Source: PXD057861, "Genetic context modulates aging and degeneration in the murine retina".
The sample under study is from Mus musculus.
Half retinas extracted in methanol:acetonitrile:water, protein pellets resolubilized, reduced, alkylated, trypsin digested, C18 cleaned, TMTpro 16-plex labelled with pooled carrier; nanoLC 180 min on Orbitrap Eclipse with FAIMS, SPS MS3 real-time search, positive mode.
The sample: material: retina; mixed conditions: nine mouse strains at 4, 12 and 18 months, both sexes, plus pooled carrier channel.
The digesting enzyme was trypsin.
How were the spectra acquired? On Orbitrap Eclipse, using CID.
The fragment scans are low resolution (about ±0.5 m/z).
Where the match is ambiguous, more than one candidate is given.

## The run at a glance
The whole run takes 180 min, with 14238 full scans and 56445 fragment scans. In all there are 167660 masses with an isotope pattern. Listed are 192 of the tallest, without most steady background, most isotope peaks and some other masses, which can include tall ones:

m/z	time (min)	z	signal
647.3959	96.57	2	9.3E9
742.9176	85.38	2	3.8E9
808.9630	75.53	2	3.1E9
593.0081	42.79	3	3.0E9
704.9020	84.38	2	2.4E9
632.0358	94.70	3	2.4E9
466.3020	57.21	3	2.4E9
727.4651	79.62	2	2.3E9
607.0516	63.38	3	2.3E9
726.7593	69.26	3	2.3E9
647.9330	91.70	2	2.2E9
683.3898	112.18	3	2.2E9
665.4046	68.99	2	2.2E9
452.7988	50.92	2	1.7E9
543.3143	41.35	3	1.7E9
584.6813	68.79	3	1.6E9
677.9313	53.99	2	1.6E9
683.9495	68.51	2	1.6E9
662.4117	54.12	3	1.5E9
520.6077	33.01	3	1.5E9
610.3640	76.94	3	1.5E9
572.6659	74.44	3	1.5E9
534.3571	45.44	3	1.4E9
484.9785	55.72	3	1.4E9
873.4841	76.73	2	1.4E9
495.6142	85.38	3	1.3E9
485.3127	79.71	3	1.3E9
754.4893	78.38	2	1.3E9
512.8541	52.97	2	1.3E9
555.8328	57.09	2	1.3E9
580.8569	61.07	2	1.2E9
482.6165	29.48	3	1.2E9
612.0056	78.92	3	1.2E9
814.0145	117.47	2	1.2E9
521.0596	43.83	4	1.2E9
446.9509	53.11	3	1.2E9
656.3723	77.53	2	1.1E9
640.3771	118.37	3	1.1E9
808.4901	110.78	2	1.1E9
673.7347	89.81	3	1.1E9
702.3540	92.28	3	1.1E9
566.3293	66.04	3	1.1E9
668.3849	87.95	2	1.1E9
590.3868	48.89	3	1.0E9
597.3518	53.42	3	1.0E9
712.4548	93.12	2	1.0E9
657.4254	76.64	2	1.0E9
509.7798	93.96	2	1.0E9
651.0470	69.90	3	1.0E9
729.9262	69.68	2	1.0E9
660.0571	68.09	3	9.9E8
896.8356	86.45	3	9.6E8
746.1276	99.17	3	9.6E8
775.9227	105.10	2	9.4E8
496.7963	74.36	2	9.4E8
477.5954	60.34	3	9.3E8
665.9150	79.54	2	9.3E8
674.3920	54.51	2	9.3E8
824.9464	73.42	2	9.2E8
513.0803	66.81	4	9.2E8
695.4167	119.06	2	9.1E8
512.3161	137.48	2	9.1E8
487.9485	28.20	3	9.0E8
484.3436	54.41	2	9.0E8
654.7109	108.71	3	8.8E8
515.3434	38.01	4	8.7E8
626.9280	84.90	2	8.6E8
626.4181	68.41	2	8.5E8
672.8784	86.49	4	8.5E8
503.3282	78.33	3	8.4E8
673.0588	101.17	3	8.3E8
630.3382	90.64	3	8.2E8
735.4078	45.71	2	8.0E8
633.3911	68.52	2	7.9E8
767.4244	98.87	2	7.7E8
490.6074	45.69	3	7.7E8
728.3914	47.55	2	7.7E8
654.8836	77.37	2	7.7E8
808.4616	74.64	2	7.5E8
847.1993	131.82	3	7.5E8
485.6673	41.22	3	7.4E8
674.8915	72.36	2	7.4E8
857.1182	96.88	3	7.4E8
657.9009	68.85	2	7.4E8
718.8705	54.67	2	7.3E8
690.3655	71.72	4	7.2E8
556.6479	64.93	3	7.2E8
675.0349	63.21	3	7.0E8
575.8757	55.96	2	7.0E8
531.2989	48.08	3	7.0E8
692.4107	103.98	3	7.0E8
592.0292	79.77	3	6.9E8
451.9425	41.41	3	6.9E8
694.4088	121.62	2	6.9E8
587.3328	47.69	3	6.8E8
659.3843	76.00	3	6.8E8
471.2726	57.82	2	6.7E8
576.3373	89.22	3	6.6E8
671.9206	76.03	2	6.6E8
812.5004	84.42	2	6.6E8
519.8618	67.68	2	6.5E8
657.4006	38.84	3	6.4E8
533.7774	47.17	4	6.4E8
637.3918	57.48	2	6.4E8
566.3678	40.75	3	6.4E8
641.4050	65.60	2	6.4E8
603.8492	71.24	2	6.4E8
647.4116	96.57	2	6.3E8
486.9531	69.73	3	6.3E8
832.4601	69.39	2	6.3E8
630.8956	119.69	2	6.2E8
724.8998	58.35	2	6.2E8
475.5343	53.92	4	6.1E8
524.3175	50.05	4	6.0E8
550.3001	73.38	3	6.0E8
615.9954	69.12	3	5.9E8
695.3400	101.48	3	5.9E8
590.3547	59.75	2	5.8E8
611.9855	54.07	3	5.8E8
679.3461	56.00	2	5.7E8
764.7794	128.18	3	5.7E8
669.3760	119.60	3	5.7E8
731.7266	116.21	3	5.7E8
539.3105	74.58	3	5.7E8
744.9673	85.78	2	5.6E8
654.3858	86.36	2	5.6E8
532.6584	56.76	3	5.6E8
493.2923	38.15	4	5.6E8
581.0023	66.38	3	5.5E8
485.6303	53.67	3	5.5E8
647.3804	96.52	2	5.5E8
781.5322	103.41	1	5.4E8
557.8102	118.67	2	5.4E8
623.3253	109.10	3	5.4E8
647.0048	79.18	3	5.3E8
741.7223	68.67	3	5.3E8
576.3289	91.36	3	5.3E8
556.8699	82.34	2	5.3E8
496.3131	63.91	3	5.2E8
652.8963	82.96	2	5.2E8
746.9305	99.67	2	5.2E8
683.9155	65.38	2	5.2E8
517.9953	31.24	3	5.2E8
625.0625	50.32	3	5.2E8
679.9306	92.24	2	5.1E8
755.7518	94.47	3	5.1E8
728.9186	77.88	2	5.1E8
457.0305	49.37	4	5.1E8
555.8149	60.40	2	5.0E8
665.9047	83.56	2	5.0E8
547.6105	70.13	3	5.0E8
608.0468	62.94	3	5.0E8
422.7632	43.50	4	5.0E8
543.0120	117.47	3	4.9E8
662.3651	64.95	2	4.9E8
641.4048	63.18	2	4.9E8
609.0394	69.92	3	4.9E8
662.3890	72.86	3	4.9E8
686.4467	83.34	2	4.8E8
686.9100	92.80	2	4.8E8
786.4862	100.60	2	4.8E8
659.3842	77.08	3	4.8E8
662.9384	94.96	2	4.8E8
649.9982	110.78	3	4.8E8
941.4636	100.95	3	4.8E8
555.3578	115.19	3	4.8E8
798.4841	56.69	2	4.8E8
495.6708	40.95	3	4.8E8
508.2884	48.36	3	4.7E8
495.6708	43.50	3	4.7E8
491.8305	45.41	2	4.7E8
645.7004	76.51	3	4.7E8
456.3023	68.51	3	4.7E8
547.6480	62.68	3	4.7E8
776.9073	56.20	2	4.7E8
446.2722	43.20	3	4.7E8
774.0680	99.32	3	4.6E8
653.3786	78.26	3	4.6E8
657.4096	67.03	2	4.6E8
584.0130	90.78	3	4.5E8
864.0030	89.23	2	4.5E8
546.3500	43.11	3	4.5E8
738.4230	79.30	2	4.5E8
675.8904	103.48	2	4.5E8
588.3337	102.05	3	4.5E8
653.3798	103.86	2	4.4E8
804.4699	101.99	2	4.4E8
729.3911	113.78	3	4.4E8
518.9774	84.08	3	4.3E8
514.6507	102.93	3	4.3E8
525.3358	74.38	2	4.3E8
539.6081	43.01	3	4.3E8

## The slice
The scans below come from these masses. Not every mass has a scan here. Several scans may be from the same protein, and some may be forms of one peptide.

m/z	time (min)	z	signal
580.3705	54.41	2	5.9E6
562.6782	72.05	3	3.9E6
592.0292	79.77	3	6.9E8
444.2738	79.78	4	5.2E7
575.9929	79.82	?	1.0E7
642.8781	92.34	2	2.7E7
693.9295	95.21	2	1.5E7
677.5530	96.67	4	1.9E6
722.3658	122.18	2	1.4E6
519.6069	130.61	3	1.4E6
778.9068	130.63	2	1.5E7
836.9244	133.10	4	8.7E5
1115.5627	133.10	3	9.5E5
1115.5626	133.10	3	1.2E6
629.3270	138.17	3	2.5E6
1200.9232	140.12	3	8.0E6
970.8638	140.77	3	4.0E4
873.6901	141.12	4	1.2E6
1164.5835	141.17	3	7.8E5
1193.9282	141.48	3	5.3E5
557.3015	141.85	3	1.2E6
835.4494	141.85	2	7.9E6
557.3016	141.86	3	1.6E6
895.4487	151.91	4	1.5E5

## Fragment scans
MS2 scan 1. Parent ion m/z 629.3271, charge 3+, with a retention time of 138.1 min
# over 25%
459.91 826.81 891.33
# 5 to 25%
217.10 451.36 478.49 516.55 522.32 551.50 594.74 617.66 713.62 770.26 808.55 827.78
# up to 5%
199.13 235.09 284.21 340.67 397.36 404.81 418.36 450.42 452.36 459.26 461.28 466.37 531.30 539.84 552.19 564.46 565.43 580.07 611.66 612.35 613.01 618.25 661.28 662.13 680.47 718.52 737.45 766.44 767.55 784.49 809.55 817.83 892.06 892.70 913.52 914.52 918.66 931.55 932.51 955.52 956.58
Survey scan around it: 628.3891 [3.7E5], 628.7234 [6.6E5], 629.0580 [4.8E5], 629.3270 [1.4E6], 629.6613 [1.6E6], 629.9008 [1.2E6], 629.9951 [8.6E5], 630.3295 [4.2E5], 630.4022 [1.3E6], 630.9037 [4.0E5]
Assigned peaks:
  217.10 y2-H2O
  235.09 y2
  466.37 y8++
  478.49 b5++
  565.43 b2
  594.74 y10-H2O++
  680.47 b3
  713.62 b9++
  766.44 y7-H2O
  767.55 y7-H2O isotope
  770.26 b10++
  784.49 y7
  808.55 b4
  809.55 b4 isotope
  826.81 b11++
  891.33 b12++
  913.52 y8-H2O
  931.55 y8
  955.52 b5
  956.58 b5 isotope
Putative peptide: [+304.2071]-LFDQFFGEHLLES
Reliability: 99%
From: Alpha-crystallin B chain (Cryab, P23927)

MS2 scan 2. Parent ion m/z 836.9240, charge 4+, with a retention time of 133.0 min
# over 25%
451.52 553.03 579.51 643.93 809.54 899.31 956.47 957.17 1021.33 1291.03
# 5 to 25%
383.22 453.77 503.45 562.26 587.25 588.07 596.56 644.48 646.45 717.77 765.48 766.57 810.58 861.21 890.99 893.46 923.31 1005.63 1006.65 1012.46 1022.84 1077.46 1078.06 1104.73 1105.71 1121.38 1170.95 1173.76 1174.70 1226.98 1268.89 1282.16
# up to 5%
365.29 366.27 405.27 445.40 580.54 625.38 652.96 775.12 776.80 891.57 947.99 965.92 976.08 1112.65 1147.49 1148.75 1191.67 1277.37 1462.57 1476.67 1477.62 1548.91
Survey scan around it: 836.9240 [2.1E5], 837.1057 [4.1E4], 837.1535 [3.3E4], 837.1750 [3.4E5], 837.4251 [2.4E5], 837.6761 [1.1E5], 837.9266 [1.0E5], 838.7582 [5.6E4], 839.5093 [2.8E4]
Assigned peaks:
  383.22 y3++
  451.52 y1
  503.45 b6++
  553.03 b7++
  579.51 y2
  580.54 y2 isotope
  646.45 b3
  765.48 y3
  766.57 y3 isotope
  775.12 b11++
  809.54 b4
  810.58 b4 isotope
  893.46 y5
  899.31 y12++
  956.47 y13++
  1005.63 b6
  1006.65 b6 isotope
  1012.46 y14-NH3++ or y14-H2O++
  1021.33 y14++
  1077.46 y15++
  1104.73 b7
  1105.71 b7 isotope
  1121.38 y16++
  1170.95 y17++
  1173.76 b8-H2O
  1191.67 b8
  1226.98 b18++
  1268.89 y19++
  1291.03 b20++
  1548.91 b11
Putative peptide: [+304.2071]-VQNYPVVSIEDPFDQDDWGAWQK[+304.2071]
Reliability: 99%
From: Alpha-enolase (Eno1, P17182)

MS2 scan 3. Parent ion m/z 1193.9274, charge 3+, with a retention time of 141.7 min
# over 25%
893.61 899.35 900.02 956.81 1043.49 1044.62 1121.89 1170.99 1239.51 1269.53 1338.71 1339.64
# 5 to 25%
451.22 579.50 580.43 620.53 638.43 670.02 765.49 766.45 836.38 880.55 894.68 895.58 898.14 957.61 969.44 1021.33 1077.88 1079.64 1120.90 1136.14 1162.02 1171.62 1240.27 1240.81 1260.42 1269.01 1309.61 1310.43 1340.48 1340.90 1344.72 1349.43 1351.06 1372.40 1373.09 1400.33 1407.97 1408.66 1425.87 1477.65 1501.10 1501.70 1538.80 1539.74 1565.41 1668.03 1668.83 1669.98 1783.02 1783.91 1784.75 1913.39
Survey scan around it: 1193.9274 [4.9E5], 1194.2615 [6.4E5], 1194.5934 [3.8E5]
Relative to scan 2, this peptide measures about 235.09 Da heavier. The peaks in common include that scan's y2, y3, y5, y12++, y13++, y14++, y15++ and y17++.
Assigned peaks:
  451.22 y1
  579.50 y2
  580.43 y2 isotope
  620.53 b8++ or b3-H2O
  638.43 b3
  670.02 b9++
  765.49 y3
  836.38 y4
  880.55 b5
  893.61 y5
  894.68 y5 isotope
  899.35 y12++
  956.81 y13++
  1021.33 y14++
  1043.49 b6
  1077.88 y15++
  1079.64 y6
  1121.89 y16++
  1136.14 b17++
  1162.02 y17-H2O++
  1170.99 y17++
  1239.51 b8
  1269.53 y19++
  1309.61 y8
  1338.71 b9
  1351.06 y20++
  1373.09 b21++
  1425.87 b10
  1501.10 b23++
  1538.80 b11
  1565.41 b24++
  1668.03 b12
  1783.02 b13
  1783.91 b13 isotope
Putative peptide: [+304.2071]-SFVQNYPVVSIEDPFDQ[+0.9840]DDWGAWQK[+304.2071]
Reliability: 90%
From: Alpha-enolase (Eno1, P17182)

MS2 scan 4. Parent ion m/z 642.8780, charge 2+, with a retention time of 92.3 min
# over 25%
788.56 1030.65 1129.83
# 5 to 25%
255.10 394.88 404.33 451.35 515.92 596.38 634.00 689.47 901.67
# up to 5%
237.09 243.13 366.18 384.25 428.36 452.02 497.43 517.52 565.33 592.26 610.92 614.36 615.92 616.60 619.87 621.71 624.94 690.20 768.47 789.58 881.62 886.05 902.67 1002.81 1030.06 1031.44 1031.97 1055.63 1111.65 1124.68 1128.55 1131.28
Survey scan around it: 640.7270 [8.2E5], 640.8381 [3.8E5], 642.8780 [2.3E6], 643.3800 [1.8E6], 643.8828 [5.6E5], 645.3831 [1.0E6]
Assigned peaks:
  255.10 y2
  366.18 y3-H2O
  384.25 y3
  404.33 b1
  497.43 y4
  517.52 b2
  596.38 y5
  634.00 prec-H2O++
  689.47 b4
  788.56 b5
  789.58 b5 isotope
  881.62 y8
  901.67 b6
  902.67 b6 isotope
  1030.65 b7
  1129.83 b8
Putative peptide: [+304.2071]-VLGDVIEVH
Reliability: 99%
From: Alpha-crystallin B chain (Cryab, P23927)

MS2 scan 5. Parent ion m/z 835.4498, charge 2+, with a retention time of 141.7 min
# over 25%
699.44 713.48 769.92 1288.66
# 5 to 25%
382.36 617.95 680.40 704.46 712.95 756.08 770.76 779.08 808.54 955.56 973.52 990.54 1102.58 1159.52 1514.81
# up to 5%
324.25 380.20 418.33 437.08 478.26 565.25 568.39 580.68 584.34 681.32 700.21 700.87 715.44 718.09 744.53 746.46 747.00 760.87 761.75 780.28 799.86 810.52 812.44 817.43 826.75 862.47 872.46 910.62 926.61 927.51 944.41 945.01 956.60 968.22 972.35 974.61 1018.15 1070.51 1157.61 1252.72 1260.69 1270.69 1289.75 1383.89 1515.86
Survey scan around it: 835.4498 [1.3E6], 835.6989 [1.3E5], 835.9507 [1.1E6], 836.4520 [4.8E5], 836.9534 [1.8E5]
Against scan 1, the neutral mass is about 216.07 Da lighter. The peaks in common include scan 1's b3, b4, b5, b9++ and b10++. Moved by the same mass: that scan's y7 to 568.39 (y5 here), y8 to 715.44 (y6 here).
Assigned peaks:
  382.36 y3
  418.33 b1
  568.39 y5
  617.95 y10-H2O++
  680.40 b3
  681.32 b3 isotope
  713.48 b9++
  715.44 y6
  769.92 b10++
  808.54 b4
  862.47 y7
  955.56 b5
  956.60 b5 isotope
  973.52 y8-NH3
  974.61 y8-NH3 isotope
  990.54 y8
  1102.58 b6
  1159.52 b7
  1252.72 y10
  1270.69 b8-H2O
  1288.66 b8
  1289.75 b8 isotope
Putative peptide: [+304.2071]-LFDQFFGEHLL
Reliability: 99%
From: Alpha-crystallin B chain (Cryab, P23927)

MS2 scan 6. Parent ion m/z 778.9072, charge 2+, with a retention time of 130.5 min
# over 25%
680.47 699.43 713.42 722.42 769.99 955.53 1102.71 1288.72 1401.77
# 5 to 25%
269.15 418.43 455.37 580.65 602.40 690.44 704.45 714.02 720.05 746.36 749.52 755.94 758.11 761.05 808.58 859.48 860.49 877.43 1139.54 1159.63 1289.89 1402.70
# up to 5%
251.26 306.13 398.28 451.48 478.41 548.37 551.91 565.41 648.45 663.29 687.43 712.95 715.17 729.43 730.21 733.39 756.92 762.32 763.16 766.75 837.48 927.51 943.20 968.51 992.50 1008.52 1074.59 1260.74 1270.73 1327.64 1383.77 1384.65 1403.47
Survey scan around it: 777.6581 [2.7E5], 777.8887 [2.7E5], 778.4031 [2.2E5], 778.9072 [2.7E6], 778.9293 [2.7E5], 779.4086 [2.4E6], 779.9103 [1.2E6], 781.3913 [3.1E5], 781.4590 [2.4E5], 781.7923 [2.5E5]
Compared with scan 5, this peptide measures about 113.09 Da lighter. Recurring here: that scan's b1, b3, b4, b5, b6, b7, b8 and b9++. Moved by the same mass: that scan's y3 to 269.15 (y2 here), y5 to 455.37 (y4 here), y6 to 602.40 (y5 here), y7 to 749.52 (y6 here), y8 to 877.43 (y7 here).
Assigned peaks:
  251.26 y2-H2O
  269.15 y2
  398.28 y3
  418.43 b1
  455.37 y4
  565.41 b2
  602.40 y5
  680.47 b3
  704.45 b9-H2O++
  713.42 b9++
  749.52 y6
  769.99 prec-H2O++
  808.58 b4
  859.48 y7-H2O
  860.49 y7-NH3
  877.43 y7
  955.53 b5
  992.50 y8
  1102.71 b6
  1139.54 y9
  1159.63 b7
  1260.74 a8
  1270.73 b8-H2O
  1288.72 b8
  1289.89 b8 isotope
Putative peptide: [+304.2071]-LFDQFFGEHL
Reliability: 99%
From: Alpha-crystallin B chain (Cryab, P23927)

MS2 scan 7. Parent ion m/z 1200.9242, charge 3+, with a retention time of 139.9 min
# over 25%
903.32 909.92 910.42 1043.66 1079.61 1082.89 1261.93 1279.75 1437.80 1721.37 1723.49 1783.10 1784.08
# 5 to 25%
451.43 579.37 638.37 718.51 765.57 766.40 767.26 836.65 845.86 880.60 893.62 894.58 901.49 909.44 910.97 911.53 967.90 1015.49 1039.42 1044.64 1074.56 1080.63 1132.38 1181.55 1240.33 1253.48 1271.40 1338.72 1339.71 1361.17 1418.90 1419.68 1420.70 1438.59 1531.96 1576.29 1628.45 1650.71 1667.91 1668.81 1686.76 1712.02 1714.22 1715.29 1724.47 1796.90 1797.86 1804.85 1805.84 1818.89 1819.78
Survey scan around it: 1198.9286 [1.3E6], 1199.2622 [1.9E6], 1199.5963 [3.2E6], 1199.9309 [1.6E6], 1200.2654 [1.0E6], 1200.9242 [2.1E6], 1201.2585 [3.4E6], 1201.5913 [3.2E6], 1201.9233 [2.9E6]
Relative to scan 3, the neutral mass is about 20.99 Da heavier. Shared peaks include scan 3's b12, b13, y1, y2, y3, y4, y5 and y6. Moved by the same mass, divided by the ion's charge: scan 3's y12++ to 909.92, y16++ to 1132.38, y17++ to 1181.55, y19++ to 1279.75, y20++ to 1361.17.
Assigned peaks:
  451.43 y1
  579.37 y2
  638.37 b3
  765.57 y3
  836.65 y4
  880.60 b5
  893.62 y5
  909.92 y12++
  967.90 y13++
  1043.66 b6
  1044.64 b6 isotope
  1079.61 y6
  1080.63 y6 isotope
  1082.89 b16++
  1132.38 y16++
  1181.55 y17++
  1261.93 b19++
  1279.75 y19++
  1338.72 b9
  1339.71 b9 isotope
  1361.17 y20++
  1418.90 b22++
  1437.80 y9
  1531.96 y23++
  1667.91 b12
  1668.81 b12 isotope
  1783.10 b13
  1784.08 b13 isotope
  1818.89 y12
  1819.78 y12 isotope
Putative peptide: [+304.2071]-SFVQNYPVVSIEDPFDQDDWGAWQK[+304.2071] and a sodium ion in place of a proton (+21.982 Da), position not fixed by the fragments
Reliability: 90%
From: Alpha-enolase (Eno1, P17182)

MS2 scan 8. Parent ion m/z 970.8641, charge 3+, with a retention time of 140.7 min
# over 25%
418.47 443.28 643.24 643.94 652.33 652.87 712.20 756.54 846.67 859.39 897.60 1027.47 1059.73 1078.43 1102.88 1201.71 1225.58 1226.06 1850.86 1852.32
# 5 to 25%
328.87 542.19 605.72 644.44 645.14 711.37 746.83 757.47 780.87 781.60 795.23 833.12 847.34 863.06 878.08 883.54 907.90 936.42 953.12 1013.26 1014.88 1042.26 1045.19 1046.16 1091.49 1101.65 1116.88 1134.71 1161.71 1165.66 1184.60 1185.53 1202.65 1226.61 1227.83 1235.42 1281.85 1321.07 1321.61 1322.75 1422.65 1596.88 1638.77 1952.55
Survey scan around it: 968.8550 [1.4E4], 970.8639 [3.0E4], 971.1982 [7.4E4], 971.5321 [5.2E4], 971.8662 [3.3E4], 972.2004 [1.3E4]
Assigned peaks:
  418.47 b1
  443.28 y4
  643.24 y6
  712.20 b11++
  756.54 y7
  757.47 y7 isotope
  846.67 b14-H2O++
  897.60 b6
  1078.43 b19++
  1134.71 b20++
  1185.53 b21++
  1201.71 y12
  1202.65 y12 isotope
  1226.06 b22-H2O++
  1596.88 b13
Putative peptide: [+304.2071]-IPAD[-18.0106]VDPLTITSSLSSDGVLTVNGPR
Reliability: 15%
Next best: [+304.2071]-IPADVD[-18.0106]PLTITSSLSSDGVLTVNGPR - 15%
From: Alpha-crystallin B chain (Cryab, P23927), if the peptide is right

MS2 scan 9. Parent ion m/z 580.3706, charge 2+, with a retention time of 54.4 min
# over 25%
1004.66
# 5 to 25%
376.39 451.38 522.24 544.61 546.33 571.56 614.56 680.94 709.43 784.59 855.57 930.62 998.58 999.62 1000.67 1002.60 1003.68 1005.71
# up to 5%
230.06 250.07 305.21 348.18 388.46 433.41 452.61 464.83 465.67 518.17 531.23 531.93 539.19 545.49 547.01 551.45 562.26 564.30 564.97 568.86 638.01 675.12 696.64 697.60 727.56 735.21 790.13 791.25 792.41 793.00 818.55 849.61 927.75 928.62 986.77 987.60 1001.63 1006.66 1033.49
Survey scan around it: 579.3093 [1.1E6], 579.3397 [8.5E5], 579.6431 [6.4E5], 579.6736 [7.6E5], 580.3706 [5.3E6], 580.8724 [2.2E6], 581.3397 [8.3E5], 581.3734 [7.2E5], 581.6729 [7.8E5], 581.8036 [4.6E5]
Assigned peaks: nothing assigned
Putative peptide: unknown

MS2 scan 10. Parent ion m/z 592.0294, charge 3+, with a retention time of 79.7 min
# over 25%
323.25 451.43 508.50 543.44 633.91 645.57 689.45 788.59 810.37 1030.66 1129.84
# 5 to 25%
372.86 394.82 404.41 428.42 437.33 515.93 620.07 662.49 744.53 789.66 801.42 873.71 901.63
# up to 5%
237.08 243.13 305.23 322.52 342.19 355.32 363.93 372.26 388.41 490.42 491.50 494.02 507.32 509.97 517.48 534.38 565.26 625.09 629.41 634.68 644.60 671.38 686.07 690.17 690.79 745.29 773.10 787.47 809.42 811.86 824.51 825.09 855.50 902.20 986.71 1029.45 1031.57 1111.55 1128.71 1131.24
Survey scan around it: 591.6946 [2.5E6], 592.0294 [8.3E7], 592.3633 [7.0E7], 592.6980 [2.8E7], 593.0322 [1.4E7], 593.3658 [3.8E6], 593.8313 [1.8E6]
Relative to scan 4, the neutral mass is about 489.32 Da heavier. The peaks in common include scan 4's b1, b2, b4, b5, b6, b7 and b8. Moved by the same mass: that scan's y2 to 744.53 (y4 here), y3 to 873.71 (y5 here).
Assigned peaks:
  323.25 y3++
  372.86 y4++
  394.82 b5++
  404.41 b1
  428.42 y5-H2O++
  437.33 y5++
  451.43 y1
  490.42 y2-H2O
  494.02 y6++
  508.50 y2
  515.93 b7++
  517.48 b2
  543.44 y7++
  633.91 b9++
  645.57 y3
  662.49 b10++
  686.07 y10++
  689.45 b4
  744.53 y4
  788.59 b5
  789.66 b5 isotope
  873.71 y5
  901.63 b6
  1030.66 b7
  1031.57 b7 isotope
  1129.84 b8
Putative peptide: [+304.2071]-VLGDVIEVHGK[+304.2071]
Reliability: 99%
From: Alpha-crystallin B chain (Cryab, P23927)

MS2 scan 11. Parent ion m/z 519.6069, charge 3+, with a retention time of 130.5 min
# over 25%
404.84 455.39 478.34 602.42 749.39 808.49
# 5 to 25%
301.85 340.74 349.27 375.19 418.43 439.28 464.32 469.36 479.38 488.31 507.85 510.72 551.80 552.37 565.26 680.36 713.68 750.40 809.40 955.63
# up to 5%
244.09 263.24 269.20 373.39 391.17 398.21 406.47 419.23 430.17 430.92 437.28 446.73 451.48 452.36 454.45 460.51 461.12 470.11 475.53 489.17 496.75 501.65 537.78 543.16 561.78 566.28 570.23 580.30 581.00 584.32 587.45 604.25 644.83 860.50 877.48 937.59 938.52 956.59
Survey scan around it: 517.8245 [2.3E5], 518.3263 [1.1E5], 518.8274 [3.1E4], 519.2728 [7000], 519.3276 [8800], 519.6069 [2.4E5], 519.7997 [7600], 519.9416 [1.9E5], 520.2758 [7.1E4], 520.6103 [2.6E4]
The same neutral mass as scan 6, in a different charge state and at about the same time. Recurring here: that scan's b5, b9++, y2, y3, y4, y5, y6 and y7.
Assigned peaks:
  269.20 y2
  301.85 y5++
  340.74 b3++
  375.19 y6++
  398.21 y3
  404.84 b4++
  418.43 b1
  437.28 y4-H2O
  439.28 y7++
  455.39 y4
  469.36 b5-H2O++
  478.34 b5++
  496.75 y8++
  551.80 b6++
  565.26 b2
  566.28 b2 isotope
  602.42 y5
  680.36 b3
  713.68 b9++
  749.39 y6
  750.40 y6 isotope
  808.49 b4
  809.40 b4 isotope
  877.48 y7
  955.63 b5
  956.59 b5 isotope
Putative peptide: [+304.2071]-LFDQFFGEHL
Reliability: 99%
From: Alpha-crystallin B chain (Cryab, P23927)

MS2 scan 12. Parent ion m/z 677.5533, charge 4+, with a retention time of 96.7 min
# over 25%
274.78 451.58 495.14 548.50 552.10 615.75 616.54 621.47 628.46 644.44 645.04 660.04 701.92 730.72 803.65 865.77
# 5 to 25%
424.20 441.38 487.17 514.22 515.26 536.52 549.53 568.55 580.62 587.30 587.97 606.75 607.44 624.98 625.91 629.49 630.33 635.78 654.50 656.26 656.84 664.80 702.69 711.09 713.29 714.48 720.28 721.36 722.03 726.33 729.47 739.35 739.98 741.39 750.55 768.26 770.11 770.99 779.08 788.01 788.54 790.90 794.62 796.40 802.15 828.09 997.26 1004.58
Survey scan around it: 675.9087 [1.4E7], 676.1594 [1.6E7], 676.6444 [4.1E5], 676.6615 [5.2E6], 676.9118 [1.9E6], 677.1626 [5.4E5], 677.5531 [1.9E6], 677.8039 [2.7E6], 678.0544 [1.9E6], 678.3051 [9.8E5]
Assigned peaks:
  274.78 y2++
  451.58 y1
  495.14 y7++
  515.26 b4
  548.50 y2
  549.53 y2 isotope
  552.10 y8++
  628.46 b5
  629.49 b5 isotope
  701.92 y12++ or b12-H2O++
  711.09 b12++
  729.47 b6
  730.72 y13++
  739.35 b13++
  788.01 y14++
  803.65 b15++
  1004.58 b8
Putative peptide: [+42.0106]-MLNNLTDC[+57.0215]EDGDGGANPGDGNPK[+304.2071]
Reliability: 99%
From: Isoform 2 of Solute carrier family 12 member 5 (Slc12a5, Q91V14-2) (or a close relative)

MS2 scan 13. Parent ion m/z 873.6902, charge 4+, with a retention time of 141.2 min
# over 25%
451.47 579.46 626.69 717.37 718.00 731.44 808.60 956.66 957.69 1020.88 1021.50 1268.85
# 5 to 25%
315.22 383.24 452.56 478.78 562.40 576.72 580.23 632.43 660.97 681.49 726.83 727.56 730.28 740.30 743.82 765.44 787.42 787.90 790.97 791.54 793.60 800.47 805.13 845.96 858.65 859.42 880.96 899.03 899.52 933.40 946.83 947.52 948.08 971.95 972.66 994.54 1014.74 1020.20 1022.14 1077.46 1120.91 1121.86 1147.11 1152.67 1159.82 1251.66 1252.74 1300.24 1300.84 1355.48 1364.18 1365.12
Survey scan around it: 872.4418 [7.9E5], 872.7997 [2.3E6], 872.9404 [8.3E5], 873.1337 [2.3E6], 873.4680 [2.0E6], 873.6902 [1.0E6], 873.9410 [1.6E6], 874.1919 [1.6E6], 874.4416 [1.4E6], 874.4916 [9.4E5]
Relative to scan 2, this peptide measures about 147.06 Da heavier. Shared peaks include that scan's y1, y2, y3, y12++, y14++, y15++ and y19++. Shifted by that mass, divided by the ion's charge: that scan's b3 to 793.60 (b4 here), b6 to 1152.67 (b7 here), b7++ to 626.69 (b8++ here), b18++ to 1300.24 (b19++ here), b20++ to 1364.18 (b21++ here).
Assigned peaks:
  451.47 y1
  452.56 y1 isotope
  562.40 y2-NH3
  579.46 y2
  626.69 b8++
  765.44 y3
  793.60 b4
  899.03 y12++
  947.52 y13-H2O++
  956.66 b5 or y13++
  1020.88 y14++
  1077.46 y15++
  1152.67 b7
  1268.85 y19++
  1300.24 b19++
  1355.48 b21-H2O++
  1364.18 b21++
Putative peptide: [+304.2071]-FVQNYPVVSIEDPFDQDDWGAWQK[+304.2071]
Reliability: 90%
From: Alpha-enolase (Eno1, P17182)

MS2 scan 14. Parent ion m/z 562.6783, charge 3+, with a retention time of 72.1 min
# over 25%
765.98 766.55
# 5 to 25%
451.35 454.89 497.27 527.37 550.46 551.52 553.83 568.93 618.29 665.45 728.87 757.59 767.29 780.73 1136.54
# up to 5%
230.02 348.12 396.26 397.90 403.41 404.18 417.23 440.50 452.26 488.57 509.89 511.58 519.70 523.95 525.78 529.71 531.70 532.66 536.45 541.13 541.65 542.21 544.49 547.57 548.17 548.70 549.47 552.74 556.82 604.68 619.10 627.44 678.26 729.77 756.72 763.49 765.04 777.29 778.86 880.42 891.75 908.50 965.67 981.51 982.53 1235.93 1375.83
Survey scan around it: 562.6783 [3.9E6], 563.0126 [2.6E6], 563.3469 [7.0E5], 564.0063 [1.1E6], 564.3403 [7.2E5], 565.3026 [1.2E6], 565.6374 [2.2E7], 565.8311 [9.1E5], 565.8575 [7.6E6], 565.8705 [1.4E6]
Assigned peaks:
  451.35 y1
  452.26 y1 isotope
  454.89 b5++
  511.58 b6++
  550.46 y2
  551.52 y2 isotope
  556.82 prec-H2O+++
  568.93 b7++
  618.29 b8++
  665.45 y3
  766.55 a4
  1136.54 b7
Putative peptide: [+304.2071]-RFSVNLDVK[+304.2071]
Reliability: 99%
From: Alpha-crystallin B chain (Cryab, P23927)

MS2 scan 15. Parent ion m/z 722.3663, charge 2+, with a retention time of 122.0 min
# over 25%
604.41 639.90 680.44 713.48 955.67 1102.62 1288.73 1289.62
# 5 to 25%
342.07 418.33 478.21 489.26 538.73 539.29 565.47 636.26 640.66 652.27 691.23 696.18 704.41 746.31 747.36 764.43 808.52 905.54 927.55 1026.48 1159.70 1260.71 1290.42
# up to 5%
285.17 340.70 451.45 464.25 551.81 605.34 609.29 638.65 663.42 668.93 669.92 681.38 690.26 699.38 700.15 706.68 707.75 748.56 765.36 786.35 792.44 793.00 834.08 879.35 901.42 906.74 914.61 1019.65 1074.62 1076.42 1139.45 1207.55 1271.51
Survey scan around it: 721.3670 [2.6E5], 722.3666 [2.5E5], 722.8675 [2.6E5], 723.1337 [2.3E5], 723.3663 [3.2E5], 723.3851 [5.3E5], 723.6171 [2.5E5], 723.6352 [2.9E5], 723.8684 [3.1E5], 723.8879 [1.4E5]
Against scan 11, this peptide measures about 113.08 Da lighter. Recurring here: that scan's b1, b2, b3, b4 and b5. Moved by the same mass: that scan's y3 to 285.17 (y2 here), y4 to 342.07 (y3 here), y5 to 489.26 (y4 here), y6 to 636.26 (y5 here), y7 to 764.43 (y6 here).
Assigned peaks:
  285.17 y2
  342.07 y3
  418.33 b1
  489.26 y4
  565.47 b2
  636.26 y5
  680.44 b3
  681.38 b3 isotope
  713.48 prec-H2O++
  746.31 y6-H2O
  747.36 y6-NH3
  748.56 y6-NH3 isotope
  764.43 y6
  765.36 y6 isotope
  808.52 b4
  879.35 y7
  927.55 a5
  955.67 b5
  1026.48 y8
  1074.62 a6
  1102.62 b6
  1159.70 b7
  1260.71 a8
  1288.73 b8
  1289.62 b8 isotope
Putative peptide: [+304.2071]-LFDQFFGEH
Reliability: 99%
From: Alpha-crystallin B chain (Cryab, P23927)

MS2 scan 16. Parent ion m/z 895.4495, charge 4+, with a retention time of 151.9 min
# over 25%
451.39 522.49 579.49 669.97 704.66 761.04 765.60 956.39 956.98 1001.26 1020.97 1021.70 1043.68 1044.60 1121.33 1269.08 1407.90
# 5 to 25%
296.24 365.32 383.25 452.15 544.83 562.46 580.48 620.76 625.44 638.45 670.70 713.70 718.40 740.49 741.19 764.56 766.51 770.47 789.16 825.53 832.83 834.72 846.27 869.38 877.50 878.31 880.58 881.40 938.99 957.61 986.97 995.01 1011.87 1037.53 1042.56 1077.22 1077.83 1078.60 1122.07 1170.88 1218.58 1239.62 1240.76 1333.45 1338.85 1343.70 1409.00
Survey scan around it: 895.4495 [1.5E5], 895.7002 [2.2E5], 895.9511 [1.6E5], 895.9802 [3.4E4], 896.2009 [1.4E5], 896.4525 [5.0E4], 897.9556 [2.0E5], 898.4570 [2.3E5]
Against scan 3, the neutral mass is about 0.99 Da lighter. Shared peaks include that scan's y1, y2, y3, y13++, y14++, y15++, y17++ and y19++.
Assigned peaks:
  383.25 y3++
  451.39 y1
  522.49 b6++
  562.46 y2-NH3
  579.49 y2
  580.48 y2 isotope
  638.45 b3
  669.97 b9++
  713.70 b10++
  765.60 y3
  825.53 b12-H2O++
  834.72 b12++
  880.58 b5
  881.40 b5 isotope
  956.39 y13++
  1020.97 y14++
  1043.68 b6
  1044.60 b6 isotope
  1077.83 y15++
  1121.33 y16++
  1170.88 y17++
  1239.62 b8
  1240.76 b8 isotope
  1269.08 y19++
  1338.85 b9
  1343.70 b20++
  1407.90 b22++ or b10-H2O
Putative peptide: [+304.2071]-SFVQNYPVVSIEDPFDQDDWGAWQK[+304.2071]
Reliability: 99%
From: Alpha-enolase (Eno1, P17182)

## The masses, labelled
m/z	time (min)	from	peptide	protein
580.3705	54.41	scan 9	no label	-
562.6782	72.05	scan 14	[+304.2071]-RFSVNLDVK[+304.2071]	Cryab
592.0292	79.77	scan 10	[+304.2071]-VLGDVIEVHGK[+304.2071]	Cryab
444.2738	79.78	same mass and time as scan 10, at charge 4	[+304.2071]-VLGDVIEVHGK[+304.2071]	Cryab
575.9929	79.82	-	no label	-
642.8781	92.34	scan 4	[+304.2071]-VLGDVIEVH	Cryab
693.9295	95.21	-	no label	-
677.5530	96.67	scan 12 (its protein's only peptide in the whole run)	[+42.0106]-MLNNLTDC[+57.0215]EDGDGGANPGDGNPK[+304.2071]	Slc12a5 (or a close relative) (rests on one peptide)
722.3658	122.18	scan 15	[+304.2071]-LFDQFFGEH	Cryab
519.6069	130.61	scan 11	[+304.2071]-LFDQFFGEHL	Cryab
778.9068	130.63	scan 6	[+304.2071]-LFDQFFGEHL	Cryab
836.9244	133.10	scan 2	[+304.2071]-VQNYPVVSIEDPFDQDDWGAWQK[+304.2071]	Eno1
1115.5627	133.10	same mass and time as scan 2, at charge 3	[+304.2071]-VQNYPVVSIEDPFDQDDWGAWQK[+304.2071]	Eno1
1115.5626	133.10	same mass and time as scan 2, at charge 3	[+304.2071]-VQNYPVVSIEDPFDQDDWGAWQK[+304.2071]	Eno1
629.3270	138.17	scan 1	[+304.2071]-LFDQFFGEHLLES	Cryab
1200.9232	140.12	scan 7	[+304.2071]-SFVQNYPVVSIEDPFDQDDWGAWQK[+304.2071] plus a sodium ion in place of a proton (+21.982 Da), site not determined	Eno1
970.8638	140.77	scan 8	[+304.2071]-IPAD[-18.0106]VDPLTITSSLSSDGVLTVNGPR (only a guess)	Cryab, if the peptide is right
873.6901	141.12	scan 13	[+304.2071]-FVQNYPVVSIEDPFDQDDWGAWQK[+304.2071]	Eno1
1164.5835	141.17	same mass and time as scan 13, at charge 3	[+304.2071]-FVQNYPVVSIEDPFDQDDWGAWQK[+304.2071]	Eno1
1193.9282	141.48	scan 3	[+304.2071]-SFVQNYPVVSIEDPFDQ[+0.9840]DDWGAWQK[+304.2071]	Eno1
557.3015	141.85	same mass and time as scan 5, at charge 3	[+304.2071]-LFDQFFGEHLL	Cryab
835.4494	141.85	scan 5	[+304.2071]-LFDQFFGEHLL	Cryab
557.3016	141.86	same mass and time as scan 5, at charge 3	[+304.2071]-LFDQFFGEHLL	Cryab
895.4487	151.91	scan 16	[+304.2071]-SFVQNYPVVSIEDPFDQDDWGAWQK[+304.2071]	Eno1

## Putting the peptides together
- Scans 1, 4, 5, 6, 10, 11, 14 and 15: 7 peptides of Alpha-crystallin B chain (Cryab, P23927). These scans cover residues 23-35, 74-82 and 93-103 of its 175 residues. Scan 8 may belong here too.
- Scans 2, 3, 7, 13 and 16: 3 peptides of Alpha-enolase (Eno1, P17182). These scans cover residues 282-306 of its 434 residues.